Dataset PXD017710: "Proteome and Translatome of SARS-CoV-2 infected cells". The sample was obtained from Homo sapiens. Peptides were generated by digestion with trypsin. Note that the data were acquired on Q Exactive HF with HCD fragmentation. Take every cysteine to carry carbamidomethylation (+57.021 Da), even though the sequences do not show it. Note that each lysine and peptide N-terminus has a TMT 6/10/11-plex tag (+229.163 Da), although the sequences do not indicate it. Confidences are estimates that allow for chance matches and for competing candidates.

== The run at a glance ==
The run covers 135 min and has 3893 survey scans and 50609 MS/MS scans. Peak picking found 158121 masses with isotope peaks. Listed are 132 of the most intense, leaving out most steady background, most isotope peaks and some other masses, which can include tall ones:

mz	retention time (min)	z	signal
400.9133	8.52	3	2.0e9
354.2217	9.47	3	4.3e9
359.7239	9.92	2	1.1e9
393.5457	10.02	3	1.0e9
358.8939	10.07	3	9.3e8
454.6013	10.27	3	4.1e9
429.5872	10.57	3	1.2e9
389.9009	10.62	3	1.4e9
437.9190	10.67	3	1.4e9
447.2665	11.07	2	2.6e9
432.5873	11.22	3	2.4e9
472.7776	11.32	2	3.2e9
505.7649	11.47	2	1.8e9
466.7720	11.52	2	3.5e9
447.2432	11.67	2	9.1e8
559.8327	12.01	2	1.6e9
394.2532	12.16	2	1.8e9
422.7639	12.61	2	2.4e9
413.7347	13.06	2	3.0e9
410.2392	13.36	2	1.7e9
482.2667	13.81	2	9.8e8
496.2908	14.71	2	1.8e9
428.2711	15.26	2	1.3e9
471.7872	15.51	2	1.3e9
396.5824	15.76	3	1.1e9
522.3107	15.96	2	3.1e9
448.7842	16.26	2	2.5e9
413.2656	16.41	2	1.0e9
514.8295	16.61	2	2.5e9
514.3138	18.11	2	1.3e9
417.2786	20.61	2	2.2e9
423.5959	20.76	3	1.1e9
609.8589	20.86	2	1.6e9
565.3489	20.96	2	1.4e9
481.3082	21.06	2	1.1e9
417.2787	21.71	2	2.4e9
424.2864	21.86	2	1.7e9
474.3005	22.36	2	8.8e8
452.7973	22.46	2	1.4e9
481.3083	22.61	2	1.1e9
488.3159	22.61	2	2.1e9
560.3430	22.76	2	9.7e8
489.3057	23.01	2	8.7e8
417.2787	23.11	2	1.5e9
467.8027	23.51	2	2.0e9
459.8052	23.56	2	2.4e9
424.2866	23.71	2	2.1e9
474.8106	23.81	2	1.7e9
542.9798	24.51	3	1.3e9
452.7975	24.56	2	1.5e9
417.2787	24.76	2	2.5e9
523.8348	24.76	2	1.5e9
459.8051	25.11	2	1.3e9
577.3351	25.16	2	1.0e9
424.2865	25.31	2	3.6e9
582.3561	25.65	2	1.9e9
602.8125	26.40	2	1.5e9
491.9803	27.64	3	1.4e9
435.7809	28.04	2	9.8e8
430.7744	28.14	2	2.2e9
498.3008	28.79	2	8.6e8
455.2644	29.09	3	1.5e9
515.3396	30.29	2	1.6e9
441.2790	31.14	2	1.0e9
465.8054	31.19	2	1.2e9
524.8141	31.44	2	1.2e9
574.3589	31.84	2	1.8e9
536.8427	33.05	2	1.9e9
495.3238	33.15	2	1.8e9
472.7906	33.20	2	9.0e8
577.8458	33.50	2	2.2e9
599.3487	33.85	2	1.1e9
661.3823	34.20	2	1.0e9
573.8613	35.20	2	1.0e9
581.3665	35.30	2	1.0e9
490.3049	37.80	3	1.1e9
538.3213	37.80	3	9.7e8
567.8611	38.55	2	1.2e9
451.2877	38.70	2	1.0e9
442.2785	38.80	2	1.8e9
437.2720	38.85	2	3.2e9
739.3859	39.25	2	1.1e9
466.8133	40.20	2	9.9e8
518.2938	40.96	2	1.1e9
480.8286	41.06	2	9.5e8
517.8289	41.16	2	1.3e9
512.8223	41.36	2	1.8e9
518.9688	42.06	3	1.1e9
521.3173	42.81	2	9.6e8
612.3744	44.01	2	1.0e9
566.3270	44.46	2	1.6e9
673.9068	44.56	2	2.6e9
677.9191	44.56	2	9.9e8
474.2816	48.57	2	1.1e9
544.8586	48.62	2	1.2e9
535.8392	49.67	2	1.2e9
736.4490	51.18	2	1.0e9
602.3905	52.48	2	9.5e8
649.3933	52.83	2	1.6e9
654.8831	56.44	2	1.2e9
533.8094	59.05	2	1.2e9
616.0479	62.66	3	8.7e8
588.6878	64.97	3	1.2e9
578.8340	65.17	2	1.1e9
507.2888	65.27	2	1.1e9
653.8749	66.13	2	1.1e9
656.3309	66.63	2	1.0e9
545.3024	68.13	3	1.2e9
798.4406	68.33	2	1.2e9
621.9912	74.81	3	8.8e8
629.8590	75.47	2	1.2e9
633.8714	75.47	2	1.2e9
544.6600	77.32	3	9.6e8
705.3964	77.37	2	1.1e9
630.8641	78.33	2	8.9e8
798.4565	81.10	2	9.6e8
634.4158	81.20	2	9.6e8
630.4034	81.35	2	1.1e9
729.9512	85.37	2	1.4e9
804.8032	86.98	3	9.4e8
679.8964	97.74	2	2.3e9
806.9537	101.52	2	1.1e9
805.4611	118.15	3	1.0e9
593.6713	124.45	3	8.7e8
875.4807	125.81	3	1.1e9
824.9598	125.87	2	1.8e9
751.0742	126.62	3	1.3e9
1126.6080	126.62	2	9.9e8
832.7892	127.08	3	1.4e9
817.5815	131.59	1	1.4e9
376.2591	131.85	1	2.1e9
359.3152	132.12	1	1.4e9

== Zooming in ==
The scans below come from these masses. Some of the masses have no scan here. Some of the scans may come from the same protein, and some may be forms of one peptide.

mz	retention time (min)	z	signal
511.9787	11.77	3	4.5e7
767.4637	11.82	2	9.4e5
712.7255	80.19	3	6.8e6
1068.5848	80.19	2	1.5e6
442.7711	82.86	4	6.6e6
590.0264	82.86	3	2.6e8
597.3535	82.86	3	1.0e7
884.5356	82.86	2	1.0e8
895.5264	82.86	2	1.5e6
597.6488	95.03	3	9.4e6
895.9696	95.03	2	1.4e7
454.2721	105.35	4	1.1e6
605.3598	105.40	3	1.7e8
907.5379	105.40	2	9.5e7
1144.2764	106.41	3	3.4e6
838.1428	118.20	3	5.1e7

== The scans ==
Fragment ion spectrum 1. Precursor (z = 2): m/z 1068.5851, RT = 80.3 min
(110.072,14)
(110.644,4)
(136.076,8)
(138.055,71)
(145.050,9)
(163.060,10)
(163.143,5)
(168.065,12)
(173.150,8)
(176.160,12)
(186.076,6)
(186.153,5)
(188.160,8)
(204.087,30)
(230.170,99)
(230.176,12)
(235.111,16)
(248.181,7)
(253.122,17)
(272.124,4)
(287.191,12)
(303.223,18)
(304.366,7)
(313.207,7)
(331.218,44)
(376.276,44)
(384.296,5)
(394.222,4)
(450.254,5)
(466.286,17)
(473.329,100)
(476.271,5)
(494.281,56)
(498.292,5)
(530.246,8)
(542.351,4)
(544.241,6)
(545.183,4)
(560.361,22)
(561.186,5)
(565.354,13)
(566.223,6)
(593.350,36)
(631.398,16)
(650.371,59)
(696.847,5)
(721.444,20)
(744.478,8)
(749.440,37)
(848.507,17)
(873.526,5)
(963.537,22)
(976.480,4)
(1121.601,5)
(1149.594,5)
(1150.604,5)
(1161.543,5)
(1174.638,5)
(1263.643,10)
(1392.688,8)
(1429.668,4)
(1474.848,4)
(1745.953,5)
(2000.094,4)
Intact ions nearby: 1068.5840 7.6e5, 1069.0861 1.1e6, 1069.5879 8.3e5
Peptide candidates:
* TYVGVVDGENELASPK, probability 99%
From: Villin-1 (VIL1, P09327)
What each peak is: 136.076 imm Y, 230.170 tag ion, 272.124 internal VDG, 303.223 a1+, 331.218 b1+, 376.276 y1+, 466.286 a2+, 473.329 y2+, 476.271 b2-H2O+, 494.281 b2+, 542.351 y3-H2O+, 560.361 y3+, 565.354 a3+, 593.350 b3+, 631.398 y4+, 650.371 b4+, 721.444 a5+, 744.478 y5+, 749.440 b5+, 848.507 b6+, 873.526 y6+, 963.537 b7+, 1121.601 a9+, 1149.594 b9+, 1150.604 b9+ iso1, 1263.643 b10+, 1392.688 b11+

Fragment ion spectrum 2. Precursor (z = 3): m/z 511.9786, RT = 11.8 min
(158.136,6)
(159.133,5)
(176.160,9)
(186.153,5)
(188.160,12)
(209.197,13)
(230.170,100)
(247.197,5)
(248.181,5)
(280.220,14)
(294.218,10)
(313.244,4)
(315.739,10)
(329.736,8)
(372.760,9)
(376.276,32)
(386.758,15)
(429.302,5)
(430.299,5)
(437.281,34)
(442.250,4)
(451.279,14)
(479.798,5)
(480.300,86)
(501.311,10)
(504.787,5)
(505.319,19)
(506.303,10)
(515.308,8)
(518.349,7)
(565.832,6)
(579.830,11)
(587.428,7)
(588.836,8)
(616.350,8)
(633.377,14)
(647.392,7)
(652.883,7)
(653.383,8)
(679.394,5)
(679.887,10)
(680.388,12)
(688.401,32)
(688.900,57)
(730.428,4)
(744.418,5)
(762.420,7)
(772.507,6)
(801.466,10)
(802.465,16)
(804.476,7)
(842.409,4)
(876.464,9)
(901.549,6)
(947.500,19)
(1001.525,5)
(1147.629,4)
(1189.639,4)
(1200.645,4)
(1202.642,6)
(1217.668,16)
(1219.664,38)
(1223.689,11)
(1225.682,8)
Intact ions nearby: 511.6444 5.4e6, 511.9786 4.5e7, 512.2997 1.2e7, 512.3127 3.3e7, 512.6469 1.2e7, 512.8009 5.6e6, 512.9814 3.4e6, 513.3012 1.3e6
Peptide candidates:
* KANEQEK, probability 99%
From: Villin-1 (VIL1, P09327)
What each peak is: 230.170 tag ion, 294.218 b1++, 329.736 b2++, 376.276 y1+, 386.758 b3++, 451.279 b4++, 505.319 y2+, 506.303 parent-NH3+++, 515.308 b5++, 579.830 b6++, 587.428 b1+, 616.350 y3-NH3+, 633.377 y3+, 762.420 y4+, 772.507 b3+, 876.464 y5+, 901.549 b4+, 947.500 y6+

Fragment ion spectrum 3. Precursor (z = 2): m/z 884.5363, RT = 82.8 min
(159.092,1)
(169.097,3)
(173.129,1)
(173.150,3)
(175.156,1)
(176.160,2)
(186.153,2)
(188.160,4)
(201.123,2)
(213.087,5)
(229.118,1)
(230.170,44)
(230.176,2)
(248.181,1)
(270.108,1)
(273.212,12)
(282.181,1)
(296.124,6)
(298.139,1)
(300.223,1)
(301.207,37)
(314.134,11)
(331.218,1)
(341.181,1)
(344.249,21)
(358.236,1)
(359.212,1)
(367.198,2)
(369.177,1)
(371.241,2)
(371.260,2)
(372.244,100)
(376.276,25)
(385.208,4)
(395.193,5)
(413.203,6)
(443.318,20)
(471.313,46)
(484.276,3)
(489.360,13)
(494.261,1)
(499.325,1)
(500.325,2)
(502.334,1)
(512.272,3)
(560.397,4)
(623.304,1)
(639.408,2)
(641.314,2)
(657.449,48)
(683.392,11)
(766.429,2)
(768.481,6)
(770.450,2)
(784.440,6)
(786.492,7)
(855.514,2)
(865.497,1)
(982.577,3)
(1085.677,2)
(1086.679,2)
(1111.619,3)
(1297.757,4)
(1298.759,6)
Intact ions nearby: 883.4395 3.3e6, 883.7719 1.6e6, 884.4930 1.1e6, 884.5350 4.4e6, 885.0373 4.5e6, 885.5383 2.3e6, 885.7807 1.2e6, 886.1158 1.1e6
Peptide candidates:
* AAVPDTVVEPALK, probability 99%
From: Villin-1 (VIL1, P09327)
What each peak is: 169.097 internal PA, 173.129 internal TV-CO, 201.123 internal TV, 213.087 internal PD, 229.118 internal VE, 230.170 tag ion, 273.212 a1+, 282.181 internal PAL, 296.124 internal PDT-H2O, 298.139 internal EPA, 301.207 b1+, 314.134 internal PDT, 344.249 a2+, 372.244 b2+, 376.276 y1+, 413.203 internal VPDT, 443.318 a3+, 471.313 b3+, 489.360 y2+, 512.272 internal PDTVV, 560.397 y3+, 641.314 internal PDTVVE, 657.449 y4+, 683.392 b5+, 766.429 b6-H2O+, 768.481 y5-H2O+, 784.440 b6+, 786.492 y5+, 865.497 b7-H2O+, 982.577 b8+, 1085.677 y8+, 1086.679 y8+ iso1, 1111.619 b9+, 1297.757 y10+, 1298.759 y10+ iso1

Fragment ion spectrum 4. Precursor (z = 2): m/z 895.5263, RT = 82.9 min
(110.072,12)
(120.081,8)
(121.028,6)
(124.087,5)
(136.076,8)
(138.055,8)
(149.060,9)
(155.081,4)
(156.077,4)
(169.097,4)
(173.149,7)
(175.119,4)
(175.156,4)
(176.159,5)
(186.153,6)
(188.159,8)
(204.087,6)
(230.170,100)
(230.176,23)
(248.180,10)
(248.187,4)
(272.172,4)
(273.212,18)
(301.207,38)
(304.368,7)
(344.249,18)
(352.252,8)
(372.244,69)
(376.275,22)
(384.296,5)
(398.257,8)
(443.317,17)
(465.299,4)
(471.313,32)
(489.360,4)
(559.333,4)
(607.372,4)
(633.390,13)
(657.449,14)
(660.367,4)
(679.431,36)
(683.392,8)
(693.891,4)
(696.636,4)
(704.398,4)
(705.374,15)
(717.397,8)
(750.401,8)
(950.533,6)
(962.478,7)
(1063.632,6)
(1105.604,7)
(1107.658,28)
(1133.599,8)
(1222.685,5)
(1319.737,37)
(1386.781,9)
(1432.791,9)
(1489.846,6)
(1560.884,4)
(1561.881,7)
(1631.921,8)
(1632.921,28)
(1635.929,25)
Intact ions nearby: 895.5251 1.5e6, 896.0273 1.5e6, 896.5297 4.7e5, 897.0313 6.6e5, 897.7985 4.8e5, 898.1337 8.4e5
Relative to scan 3, the neutral mass is about 21.98 Da heavier. Recurring here: that scan's b1+, b2+, b3+, b5+, y1+, y2+ and y4+. Shifted by that mass: scan 3's b9+ to 1133.599, y8+ to 1107.658, y10+ to 1319.737.
Peptide candidates:
* AAVPDTVVEPALK + a sodium ion in place of a proton (+21.982 Da) (site open), probability 90%
From: Villin-1 (VIL1, P09327)
What each peak is: 230.170 tag ion, 273.212 a1+, 301.207 b1+, 344.249 a2+, 372.244 b2+, 376.275 y1+, 443.317 a3+, 471.313 b3+, 489.360 y2+, 657.449 y4+, 660.367 y10++, 683.392 b5+, 1105.604 a9+, 1107.658 y8+, 1133.599 b9+, 1222.685 y9+, 1319.737 y10+, 1489.846 y12+

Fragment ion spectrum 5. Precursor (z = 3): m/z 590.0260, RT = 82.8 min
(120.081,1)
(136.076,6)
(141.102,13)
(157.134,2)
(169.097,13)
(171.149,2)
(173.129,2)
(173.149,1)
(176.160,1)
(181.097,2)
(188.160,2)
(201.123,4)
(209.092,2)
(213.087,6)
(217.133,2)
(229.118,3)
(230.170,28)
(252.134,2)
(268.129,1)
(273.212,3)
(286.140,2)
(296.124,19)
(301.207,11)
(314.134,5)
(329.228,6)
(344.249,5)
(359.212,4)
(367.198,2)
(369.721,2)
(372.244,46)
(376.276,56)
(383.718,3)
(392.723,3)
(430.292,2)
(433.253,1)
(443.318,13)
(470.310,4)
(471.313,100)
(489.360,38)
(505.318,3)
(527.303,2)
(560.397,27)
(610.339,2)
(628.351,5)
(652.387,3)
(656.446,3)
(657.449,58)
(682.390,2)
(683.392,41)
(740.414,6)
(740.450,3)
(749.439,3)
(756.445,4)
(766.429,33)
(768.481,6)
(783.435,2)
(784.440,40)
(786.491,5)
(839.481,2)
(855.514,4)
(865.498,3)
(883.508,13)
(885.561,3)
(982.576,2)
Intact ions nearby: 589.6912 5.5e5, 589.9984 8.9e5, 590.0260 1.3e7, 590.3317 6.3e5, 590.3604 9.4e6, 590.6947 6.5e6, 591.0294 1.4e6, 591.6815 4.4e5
Same neutral mass as scan 3, at another charge and at about the same time. Shared peaks include scan 3's b5+, b6+, b8+, y1+, y2+, y3+, y4+ and y5+.
Peptide candidates:
* AAVPDTVVEPALK, probability 99%
From: Villin-1 (VIL1, P09327)
What each peak is: 141.102 internal PA-CO, 169.097 internal PA, 173.129 internal TV-CO, 201.123 internal TV, 213.087 internal PD, 229.118 internal VE, 230.170 tag ion, 273.212 a1+, 296.124 internal PDT-H2O, 301.207 b1+, 314.134 internal PDT, 329.228 y4++, 344.249 a2+, 372.244 b2+, 376.276 y1+, 443.318 a3+, 471.313 b3+, 489.360 y2+, 560.397 y3+, 657.449 y4+, 683.392 b5+, 756.445 a6+, 766.429 b6-H2O+, 768.481 y5-H2O+, 784.440 b6+, 786.491 y5+, 855.514 a7+, 865.498 b7-H2O+, 883.508 b7+, 885.561 y6+, 982.576 b8+

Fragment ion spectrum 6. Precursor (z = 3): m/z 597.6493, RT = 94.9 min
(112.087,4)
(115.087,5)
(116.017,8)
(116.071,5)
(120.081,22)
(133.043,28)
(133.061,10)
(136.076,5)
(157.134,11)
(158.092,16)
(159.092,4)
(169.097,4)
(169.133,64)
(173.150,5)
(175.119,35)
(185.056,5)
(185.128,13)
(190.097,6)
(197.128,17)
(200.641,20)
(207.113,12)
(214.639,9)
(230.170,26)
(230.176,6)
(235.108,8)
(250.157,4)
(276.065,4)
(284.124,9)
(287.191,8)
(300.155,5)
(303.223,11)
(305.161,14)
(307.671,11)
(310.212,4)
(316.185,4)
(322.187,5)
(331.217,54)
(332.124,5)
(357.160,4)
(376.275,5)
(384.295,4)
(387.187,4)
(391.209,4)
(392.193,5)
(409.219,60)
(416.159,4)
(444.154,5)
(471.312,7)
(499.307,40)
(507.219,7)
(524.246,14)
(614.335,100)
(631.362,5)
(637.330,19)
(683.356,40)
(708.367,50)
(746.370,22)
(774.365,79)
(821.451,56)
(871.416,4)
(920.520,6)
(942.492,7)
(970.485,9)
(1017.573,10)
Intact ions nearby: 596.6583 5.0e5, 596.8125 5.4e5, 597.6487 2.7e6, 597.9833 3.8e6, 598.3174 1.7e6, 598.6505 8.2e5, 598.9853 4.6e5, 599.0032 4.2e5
Peptide candidates:
* TPADCPVIAIDSFR, probability 99%
From: Endoplasmic reticulum resident protein 44 (ERP44, Q9BS26)
What each peak is: 112.087 imm R-NH3, 120.081 imm F, 133.043 imm C(cam), 157.134 internal IA-CO, 158.092 y1-NH3+, 169.097 internal PA, 169.133 internal PV-CO, 175.119 y1+, 185.128 internal IA, 197.128 internal PV, 207.113 internal SF-CO, 230.170 tag ion, 235.108 internal SF, 276.065 internal DC, 284.124 internal PAD, 300.155 internal AID, 303.223 a1+, 305.161 y2-NH3+, 310.212 internal PVI, 322.187 y2+, 331.217 b1+, 357.160 internal CPV, 387.187 internal AIDS, 391.209 y3-H2O+, 392.193 y3-NH3+, 409.219 y3+, 444.154 internal PADC, 471.312 a3+, 499.307 b3+, 507.219 y4-NH3+, 524.246 y4+, 614.335 b4+, 637.330 y5+, 708.367 y6+, 746.370 a5+, 774.365 b5+, 821.451 y7+, 871.416 b6+, 920.520 y8+, 942.492 a7+, 970.485 b7+, 1017.573 y9+

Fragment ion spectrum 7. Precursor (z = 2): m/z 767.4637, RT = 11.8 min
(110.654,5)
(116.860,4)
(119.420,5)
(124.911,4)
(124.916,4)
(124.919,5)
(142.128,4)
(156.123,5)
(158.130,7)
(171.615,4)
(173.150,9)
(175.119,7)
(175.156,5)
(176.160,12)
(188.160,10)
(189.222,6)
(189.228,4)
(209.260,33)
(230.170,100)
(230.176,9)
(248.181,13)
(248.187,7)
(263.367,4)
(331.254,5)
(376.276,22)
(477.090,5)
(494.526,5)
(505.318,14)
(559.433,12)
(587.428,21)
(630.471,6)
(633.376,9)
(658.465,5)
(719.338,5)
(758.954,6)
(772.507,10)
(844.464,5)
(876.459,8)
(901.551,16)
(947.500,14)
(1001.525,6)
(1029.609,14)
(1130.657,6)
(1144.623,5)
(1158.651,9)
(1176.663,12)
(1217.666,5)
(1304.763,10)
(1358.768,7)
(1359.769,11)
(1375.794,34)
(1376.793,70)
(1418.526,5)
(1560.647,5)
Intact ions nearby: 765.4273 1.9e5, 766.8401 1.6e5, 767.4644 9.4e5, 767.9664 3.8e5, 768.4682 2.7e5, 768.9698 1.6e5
The same neutral mass as scan 2, at another charge and at about the same time. The peaks in common include that scan's b1+, b3+, b4+, y1+, y2+, y3+, y5+ and y6+.
Peptide candidates:
* KANEQEK, probability 99%
From: Villin-1 (VIL1, P09327)
What each peak is: 230.170 tag ion, 376.276 y1+, 505.318 y2+, 559.433 a1+, 587.428 b1+, 630.471 a2+, 633.376 y3+, 658.465 b2+, 758.954 parent-NH3++, 772.507 b3+, 876.459 y5+, 901.551 b4+, 947.500 y6+, 1029.609 b5+, 1130.657 a6+, 1158.651 b6+

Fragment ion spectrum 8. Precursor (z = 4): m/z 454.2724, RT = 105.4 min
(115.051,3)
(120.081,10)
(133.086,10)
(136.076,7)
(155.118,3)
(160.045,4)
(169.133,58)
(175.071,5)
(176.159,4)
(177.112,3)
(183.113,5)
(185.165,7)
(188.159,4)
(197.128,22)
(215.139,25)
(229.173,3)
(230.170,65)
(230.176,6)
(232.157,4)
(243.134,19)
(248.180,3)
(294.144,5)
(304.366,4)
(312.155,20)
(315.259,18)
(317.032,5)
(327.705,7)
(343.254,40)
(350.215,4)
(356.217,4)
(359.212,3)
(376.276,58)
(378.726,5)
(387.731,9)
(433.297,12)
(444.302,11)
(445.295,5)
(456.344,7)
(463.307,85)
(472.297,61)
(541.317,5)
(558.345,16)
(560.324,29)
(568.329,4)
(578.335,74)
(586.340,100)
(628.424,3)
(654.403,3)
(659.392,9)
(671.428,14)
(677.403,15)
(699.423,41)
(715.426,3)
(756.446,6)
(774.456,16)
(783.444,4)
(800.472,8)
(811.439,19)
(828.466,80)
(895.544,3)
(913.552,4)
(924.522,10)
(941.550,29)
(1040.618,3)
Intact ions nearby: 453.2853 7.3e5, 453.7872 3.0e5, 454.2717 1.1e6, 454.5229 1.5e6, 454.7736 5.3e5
Peptide candidates:
* IENLELVPVDSK, probability 99%
From: Villin-1 (VIL1, P09327)
What each peak is: 169.133 internal VP-CO, 197.128 internal VP, 215.139 internal LE-CO, 230.170 tag ion, 232.157 y2++, 243.134 internal LE, 312.155 internal PVD, 315.259 a1+, 343.254 b1+, 356.217 internal LEL, 376.276 y1+, 378.726 y5-H2O++, 387.731 y5++, 444.302 a2+, 445.295 y2-H2O+, 463.307 y2+, 472.297 b2+, 558.345 a3+, 560.324 y3-H2O+, 568.329 b3-H2O+, 578.335 y3+, 586.340 b3+, 659.392 y4-H2O+, 671.428 a4+, 677.403 y4+, 699.423 b4+, 756.446 y5-H2O+, 774.456 y5+, 800.472 a5+, 811.439 b5-NH3+, 828.466 b5+, 913.552 a6+, 924.522 b6-NH3+, 941.550 b6+, 1040.618 b7+

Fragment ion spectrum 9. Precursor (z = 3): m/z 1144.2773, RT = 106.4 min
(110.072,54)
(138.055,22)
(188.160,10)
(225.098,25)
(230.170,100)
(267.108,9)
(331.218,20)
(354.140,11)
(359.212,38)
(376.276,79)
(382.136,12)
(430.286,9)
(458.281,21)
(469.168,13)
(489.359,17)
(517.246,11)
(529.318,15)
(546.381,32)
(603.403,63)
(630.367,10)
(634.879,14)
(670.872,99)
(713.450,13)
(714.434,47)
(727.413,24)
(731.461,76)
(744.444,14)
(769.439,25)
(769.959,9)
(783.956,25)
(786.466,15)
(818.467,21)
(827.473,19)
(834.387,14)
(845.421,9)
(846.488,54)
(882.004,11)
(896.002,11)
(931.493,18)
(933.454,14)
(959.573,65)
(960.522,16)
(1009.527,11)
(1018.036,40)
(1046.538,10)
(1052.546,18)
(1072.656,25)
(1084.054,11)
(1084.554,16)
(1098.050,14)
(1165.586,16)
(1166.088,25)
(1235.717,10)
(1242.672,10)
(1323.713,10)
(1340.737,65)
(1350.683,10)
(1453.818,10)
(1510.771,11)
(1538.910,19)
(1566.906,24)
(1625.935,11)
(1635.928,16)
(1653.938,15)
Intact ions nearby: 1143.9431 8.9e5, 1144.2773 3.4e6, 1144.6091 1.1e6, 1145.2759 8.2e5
Peptide candidates:
* EVATRPLTQDLLSHEDCYILDQGGLK isolated at M+1, probability 99%
From: Villin-1 (VIL1, P09327)
What each peak is: 110.072 imm H, 225.098 internal SH, 230.170 tag ion, 267.108 internal HE, 331.218 a1+, 354.140 internal SHE, 359.212 b1+, 376.276 y1+, 382.136 internal HED, 430.286 a2+, 458.281 b2+, 469.168 internal SHED, 489.359 y2+, 529.318 b3+, 546.381 y3+, 603.403 y4+, 630.367 b4+, 670.872 b10++, 714.434 y5-NH3+, 727.413 b11++, 731.461 y5+, 769.439 b5-NH3+, 783.956 b12++, 786.466 b5+, 818.467 b13-H2O++, 827.473 b13++, 846.488 y6+, 896.002 b14++, 959.573 y7+, 960.522 b15++, 1009.527 b16-NH3++, 1018.036 b16++, 1072.656 y8+, 1098.050 b17++, 1235.717 y9+, 1323.713 b10-NH3+, 1340.737 b10+, 1453.818 b11+, 1510.771 y11+, 1538.910 a12+, 1566.906 b12+, 1625.935 a13+, 1635.928 b13-H2O+, 1653.938 b13+

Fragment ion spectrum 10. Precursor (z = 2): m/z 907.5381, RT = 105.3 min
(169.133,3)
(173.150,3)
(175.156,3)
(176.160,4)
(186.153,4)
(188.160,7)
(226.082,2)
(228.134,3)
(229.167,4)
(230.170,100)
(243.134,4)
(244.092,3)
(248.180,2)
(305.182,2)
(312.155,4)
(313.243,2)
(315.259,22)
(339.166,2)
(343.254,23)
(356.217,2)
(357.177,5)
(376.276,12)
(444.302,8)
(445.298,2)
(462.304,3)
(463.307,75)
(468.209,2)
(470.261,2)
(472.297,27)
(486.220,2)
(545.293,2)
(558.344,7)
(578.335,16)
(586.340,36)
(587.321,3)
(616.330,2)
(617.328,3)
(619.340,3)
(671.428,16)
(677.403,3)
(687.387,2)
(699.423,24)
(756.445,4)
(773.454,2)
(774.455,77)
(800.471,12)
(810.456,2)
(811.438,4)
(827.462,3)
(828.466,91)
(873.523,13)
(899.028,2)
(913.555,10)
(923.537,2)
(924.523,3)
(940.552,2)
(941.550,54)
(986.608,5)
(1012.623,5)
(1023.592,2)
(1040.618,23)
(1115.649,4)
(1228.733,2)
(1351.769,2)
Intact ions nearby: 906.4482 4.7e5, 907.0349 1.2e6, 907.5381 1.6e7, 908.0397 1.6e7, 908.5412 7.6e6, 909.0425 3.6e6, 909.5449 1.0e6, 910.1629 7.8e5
The same neutral mass as scan 8, at another charge and at about the same time. The peaks in common include scan 8's b5+, b6+, b7+, y1+, y2+, y3+, y4+ and y5+.
Peptide candidates:
* IENLELVPVDSK, probability 99%
From: Villin-1 (VIL1, P09327)
What each peak is: 226.082 internal EN-H2O, 228.134 internal NL, 230.170 tag ion, 243.134 internal LE, 244.092 internal EN, 312.155 internal PVD, 315.259 a1+, 339.166 internal ENL-H2O, 343.254 b1+, 356.217 internal LEL, 357.177 internal ENL, 376.276 y1+, 444.302 a2+, 445.298 y2-H2O+, 463.307 y2+, 470.261 internal NLEL, 472.297 b2+, 486.220 internal ENLE, 558.344 a3+, 578.335 y3+, 586.340 b3+, 671.428 a4+, 677.403 y4+, 699.423 b4+, 756.445 y5-H2O+, 774.455 y5+, 800.471 a5+, 810.456 b5-H2O+, 811.438 b5-NH3+, 828.466 b5+, 873.523 y6+, 899.028 parent-NH3++, 913.555 a6+, 923.537 b6-H2O+, 924.523 b6-NH3+, 941.550 b6+, 986.608 y7+, 1012.623 a7+, 1023.592 b7-NH3+, 1040.618 b7+, 1115.649 y8+, 1228.733 y9+, 1351.769 b10+

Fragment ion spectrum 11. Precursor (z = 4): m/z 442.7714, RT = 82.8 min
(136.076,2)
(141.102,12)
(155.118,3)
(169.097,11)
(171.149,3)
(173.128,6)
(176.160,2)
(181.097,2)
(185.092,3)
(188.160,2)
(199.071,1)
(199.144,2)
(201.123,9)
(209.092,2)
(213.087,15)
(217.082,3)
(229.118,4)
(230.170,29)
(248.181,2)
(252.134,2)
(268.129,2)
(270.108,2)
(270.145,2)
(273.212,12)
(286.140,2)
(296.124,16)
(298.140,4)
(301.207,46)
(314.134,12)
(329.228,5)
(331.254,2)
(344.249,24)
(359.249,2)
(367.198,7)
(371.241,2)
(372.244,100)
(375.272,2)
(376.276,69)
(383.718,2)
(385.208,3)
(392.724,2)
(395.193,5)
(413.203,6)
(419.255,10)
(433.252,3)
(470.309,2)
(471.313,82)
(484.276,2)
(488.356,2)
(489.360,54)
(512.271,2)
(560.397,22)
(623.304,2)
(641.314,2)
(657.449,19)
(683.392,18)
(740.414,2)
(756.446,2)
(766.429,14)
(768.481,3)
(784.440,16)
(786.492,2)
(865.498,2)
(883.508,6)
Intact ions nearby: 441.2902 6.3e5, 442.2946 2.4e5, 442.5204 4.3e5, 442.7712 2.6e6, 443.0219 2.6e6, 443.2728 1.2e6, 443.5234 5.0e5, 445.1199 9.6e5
The same neutral mass as scan 5, at another charge and at about the same time. Recurring here: scan 5's b6+, b7+, y1+, y2+, y3+, y4+, y4++ and y5+.
Peptide candidates:
* AAVPDTVVEPALK, probability 99%
From: Villin-1 (VIL1, P09327)
What each peak is: 141.102 internal PA-CO, 169.097 internal PA, 171.149 internal VV-CO, 173.128 internal TV-CO, 185.092 internal PD-CO, 199.071 internal DT-H2O, 199.144 internal VV, 201.123 internal TV, 213.087 internal PD, 217.082 internal DT, 229.118 internal VE, 230.170 tag ion, 273.212 a1+, 296.124 internal PDT-H2O, 298.140 internal EPA, 301.207 b1+, 314.134 internal PDT, 329.228 y4++, 344.249 a2+, 359.249 y1-NH3+, 372.244 b2+, 376.276 y1+, 413.203 internal VPDT, 471.313 b3+, 489.360 y2+, 512.271 internal PDTVV, 560.397 y3+, 641.314 internal PDTVVE, 657.449 y4+, 683.392 b5+, 756.446 a6+, 766.429 b6-H2O+, 768.481 y5-H2O+, 784.440 b6+, 786.492 y5+, 865.498 b7-H2O+, 883.508 b7+

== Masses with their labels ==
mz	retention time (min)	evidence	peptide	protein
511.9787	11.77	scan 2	KANEQEK	VIL1
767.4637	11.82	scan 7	KANEQEK	VIL1
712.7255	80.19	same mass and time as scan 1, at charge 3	TYVGVVDGENELASPK	VIL1
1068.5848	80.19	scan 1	TYVGVVDGENELASPK	VIL1
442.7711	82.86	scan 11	AAVPDTVVEPALK	VIL1
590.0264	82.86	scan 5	AAVPDTVVEPALK	VIL1
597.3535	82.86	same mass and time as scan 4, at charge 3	AAVPDTVVEPALK plus a sodium ion in place of a proton (+21.982 Da), site not determined	VIL1
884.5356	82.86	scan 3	AAVPDTVVEPALK	VIL1
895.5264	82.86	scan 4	AAVPDTVVEPALK with a sodium ion in place of a proton (+21.982 Da); the site is not settled	VIL1
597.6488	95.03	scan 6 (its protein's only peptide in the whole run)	TPADCPVIAIDSFR	ERP44 (rests on one peptide)
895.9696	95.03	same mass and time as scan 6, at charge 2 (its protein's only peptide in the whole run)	TPADCPVIAIDSFR	ERP44 (rests on one peptide)
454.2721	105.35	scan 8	IENLELVPVDSK	VIL1
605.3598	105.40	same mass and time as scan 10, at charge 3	IENLELVPVDSK	VIL1
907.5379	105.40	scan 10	IENLELVPVDSK	VIL1
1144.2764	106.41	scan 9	EVATRPLTQDLLSHEDCYILDQGGLK isolated at M+1	VIL1
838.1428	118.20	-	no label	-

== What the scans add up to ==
- Scans 1, 2, 3, 4, 5, 7, 8, 9, 10 and 11: 5 peptides of Villin-1 (VIL1, P09327). These scans cover residues 206-221, 238-250, 269-294, 302-308 and 405-416 of its 827 residues.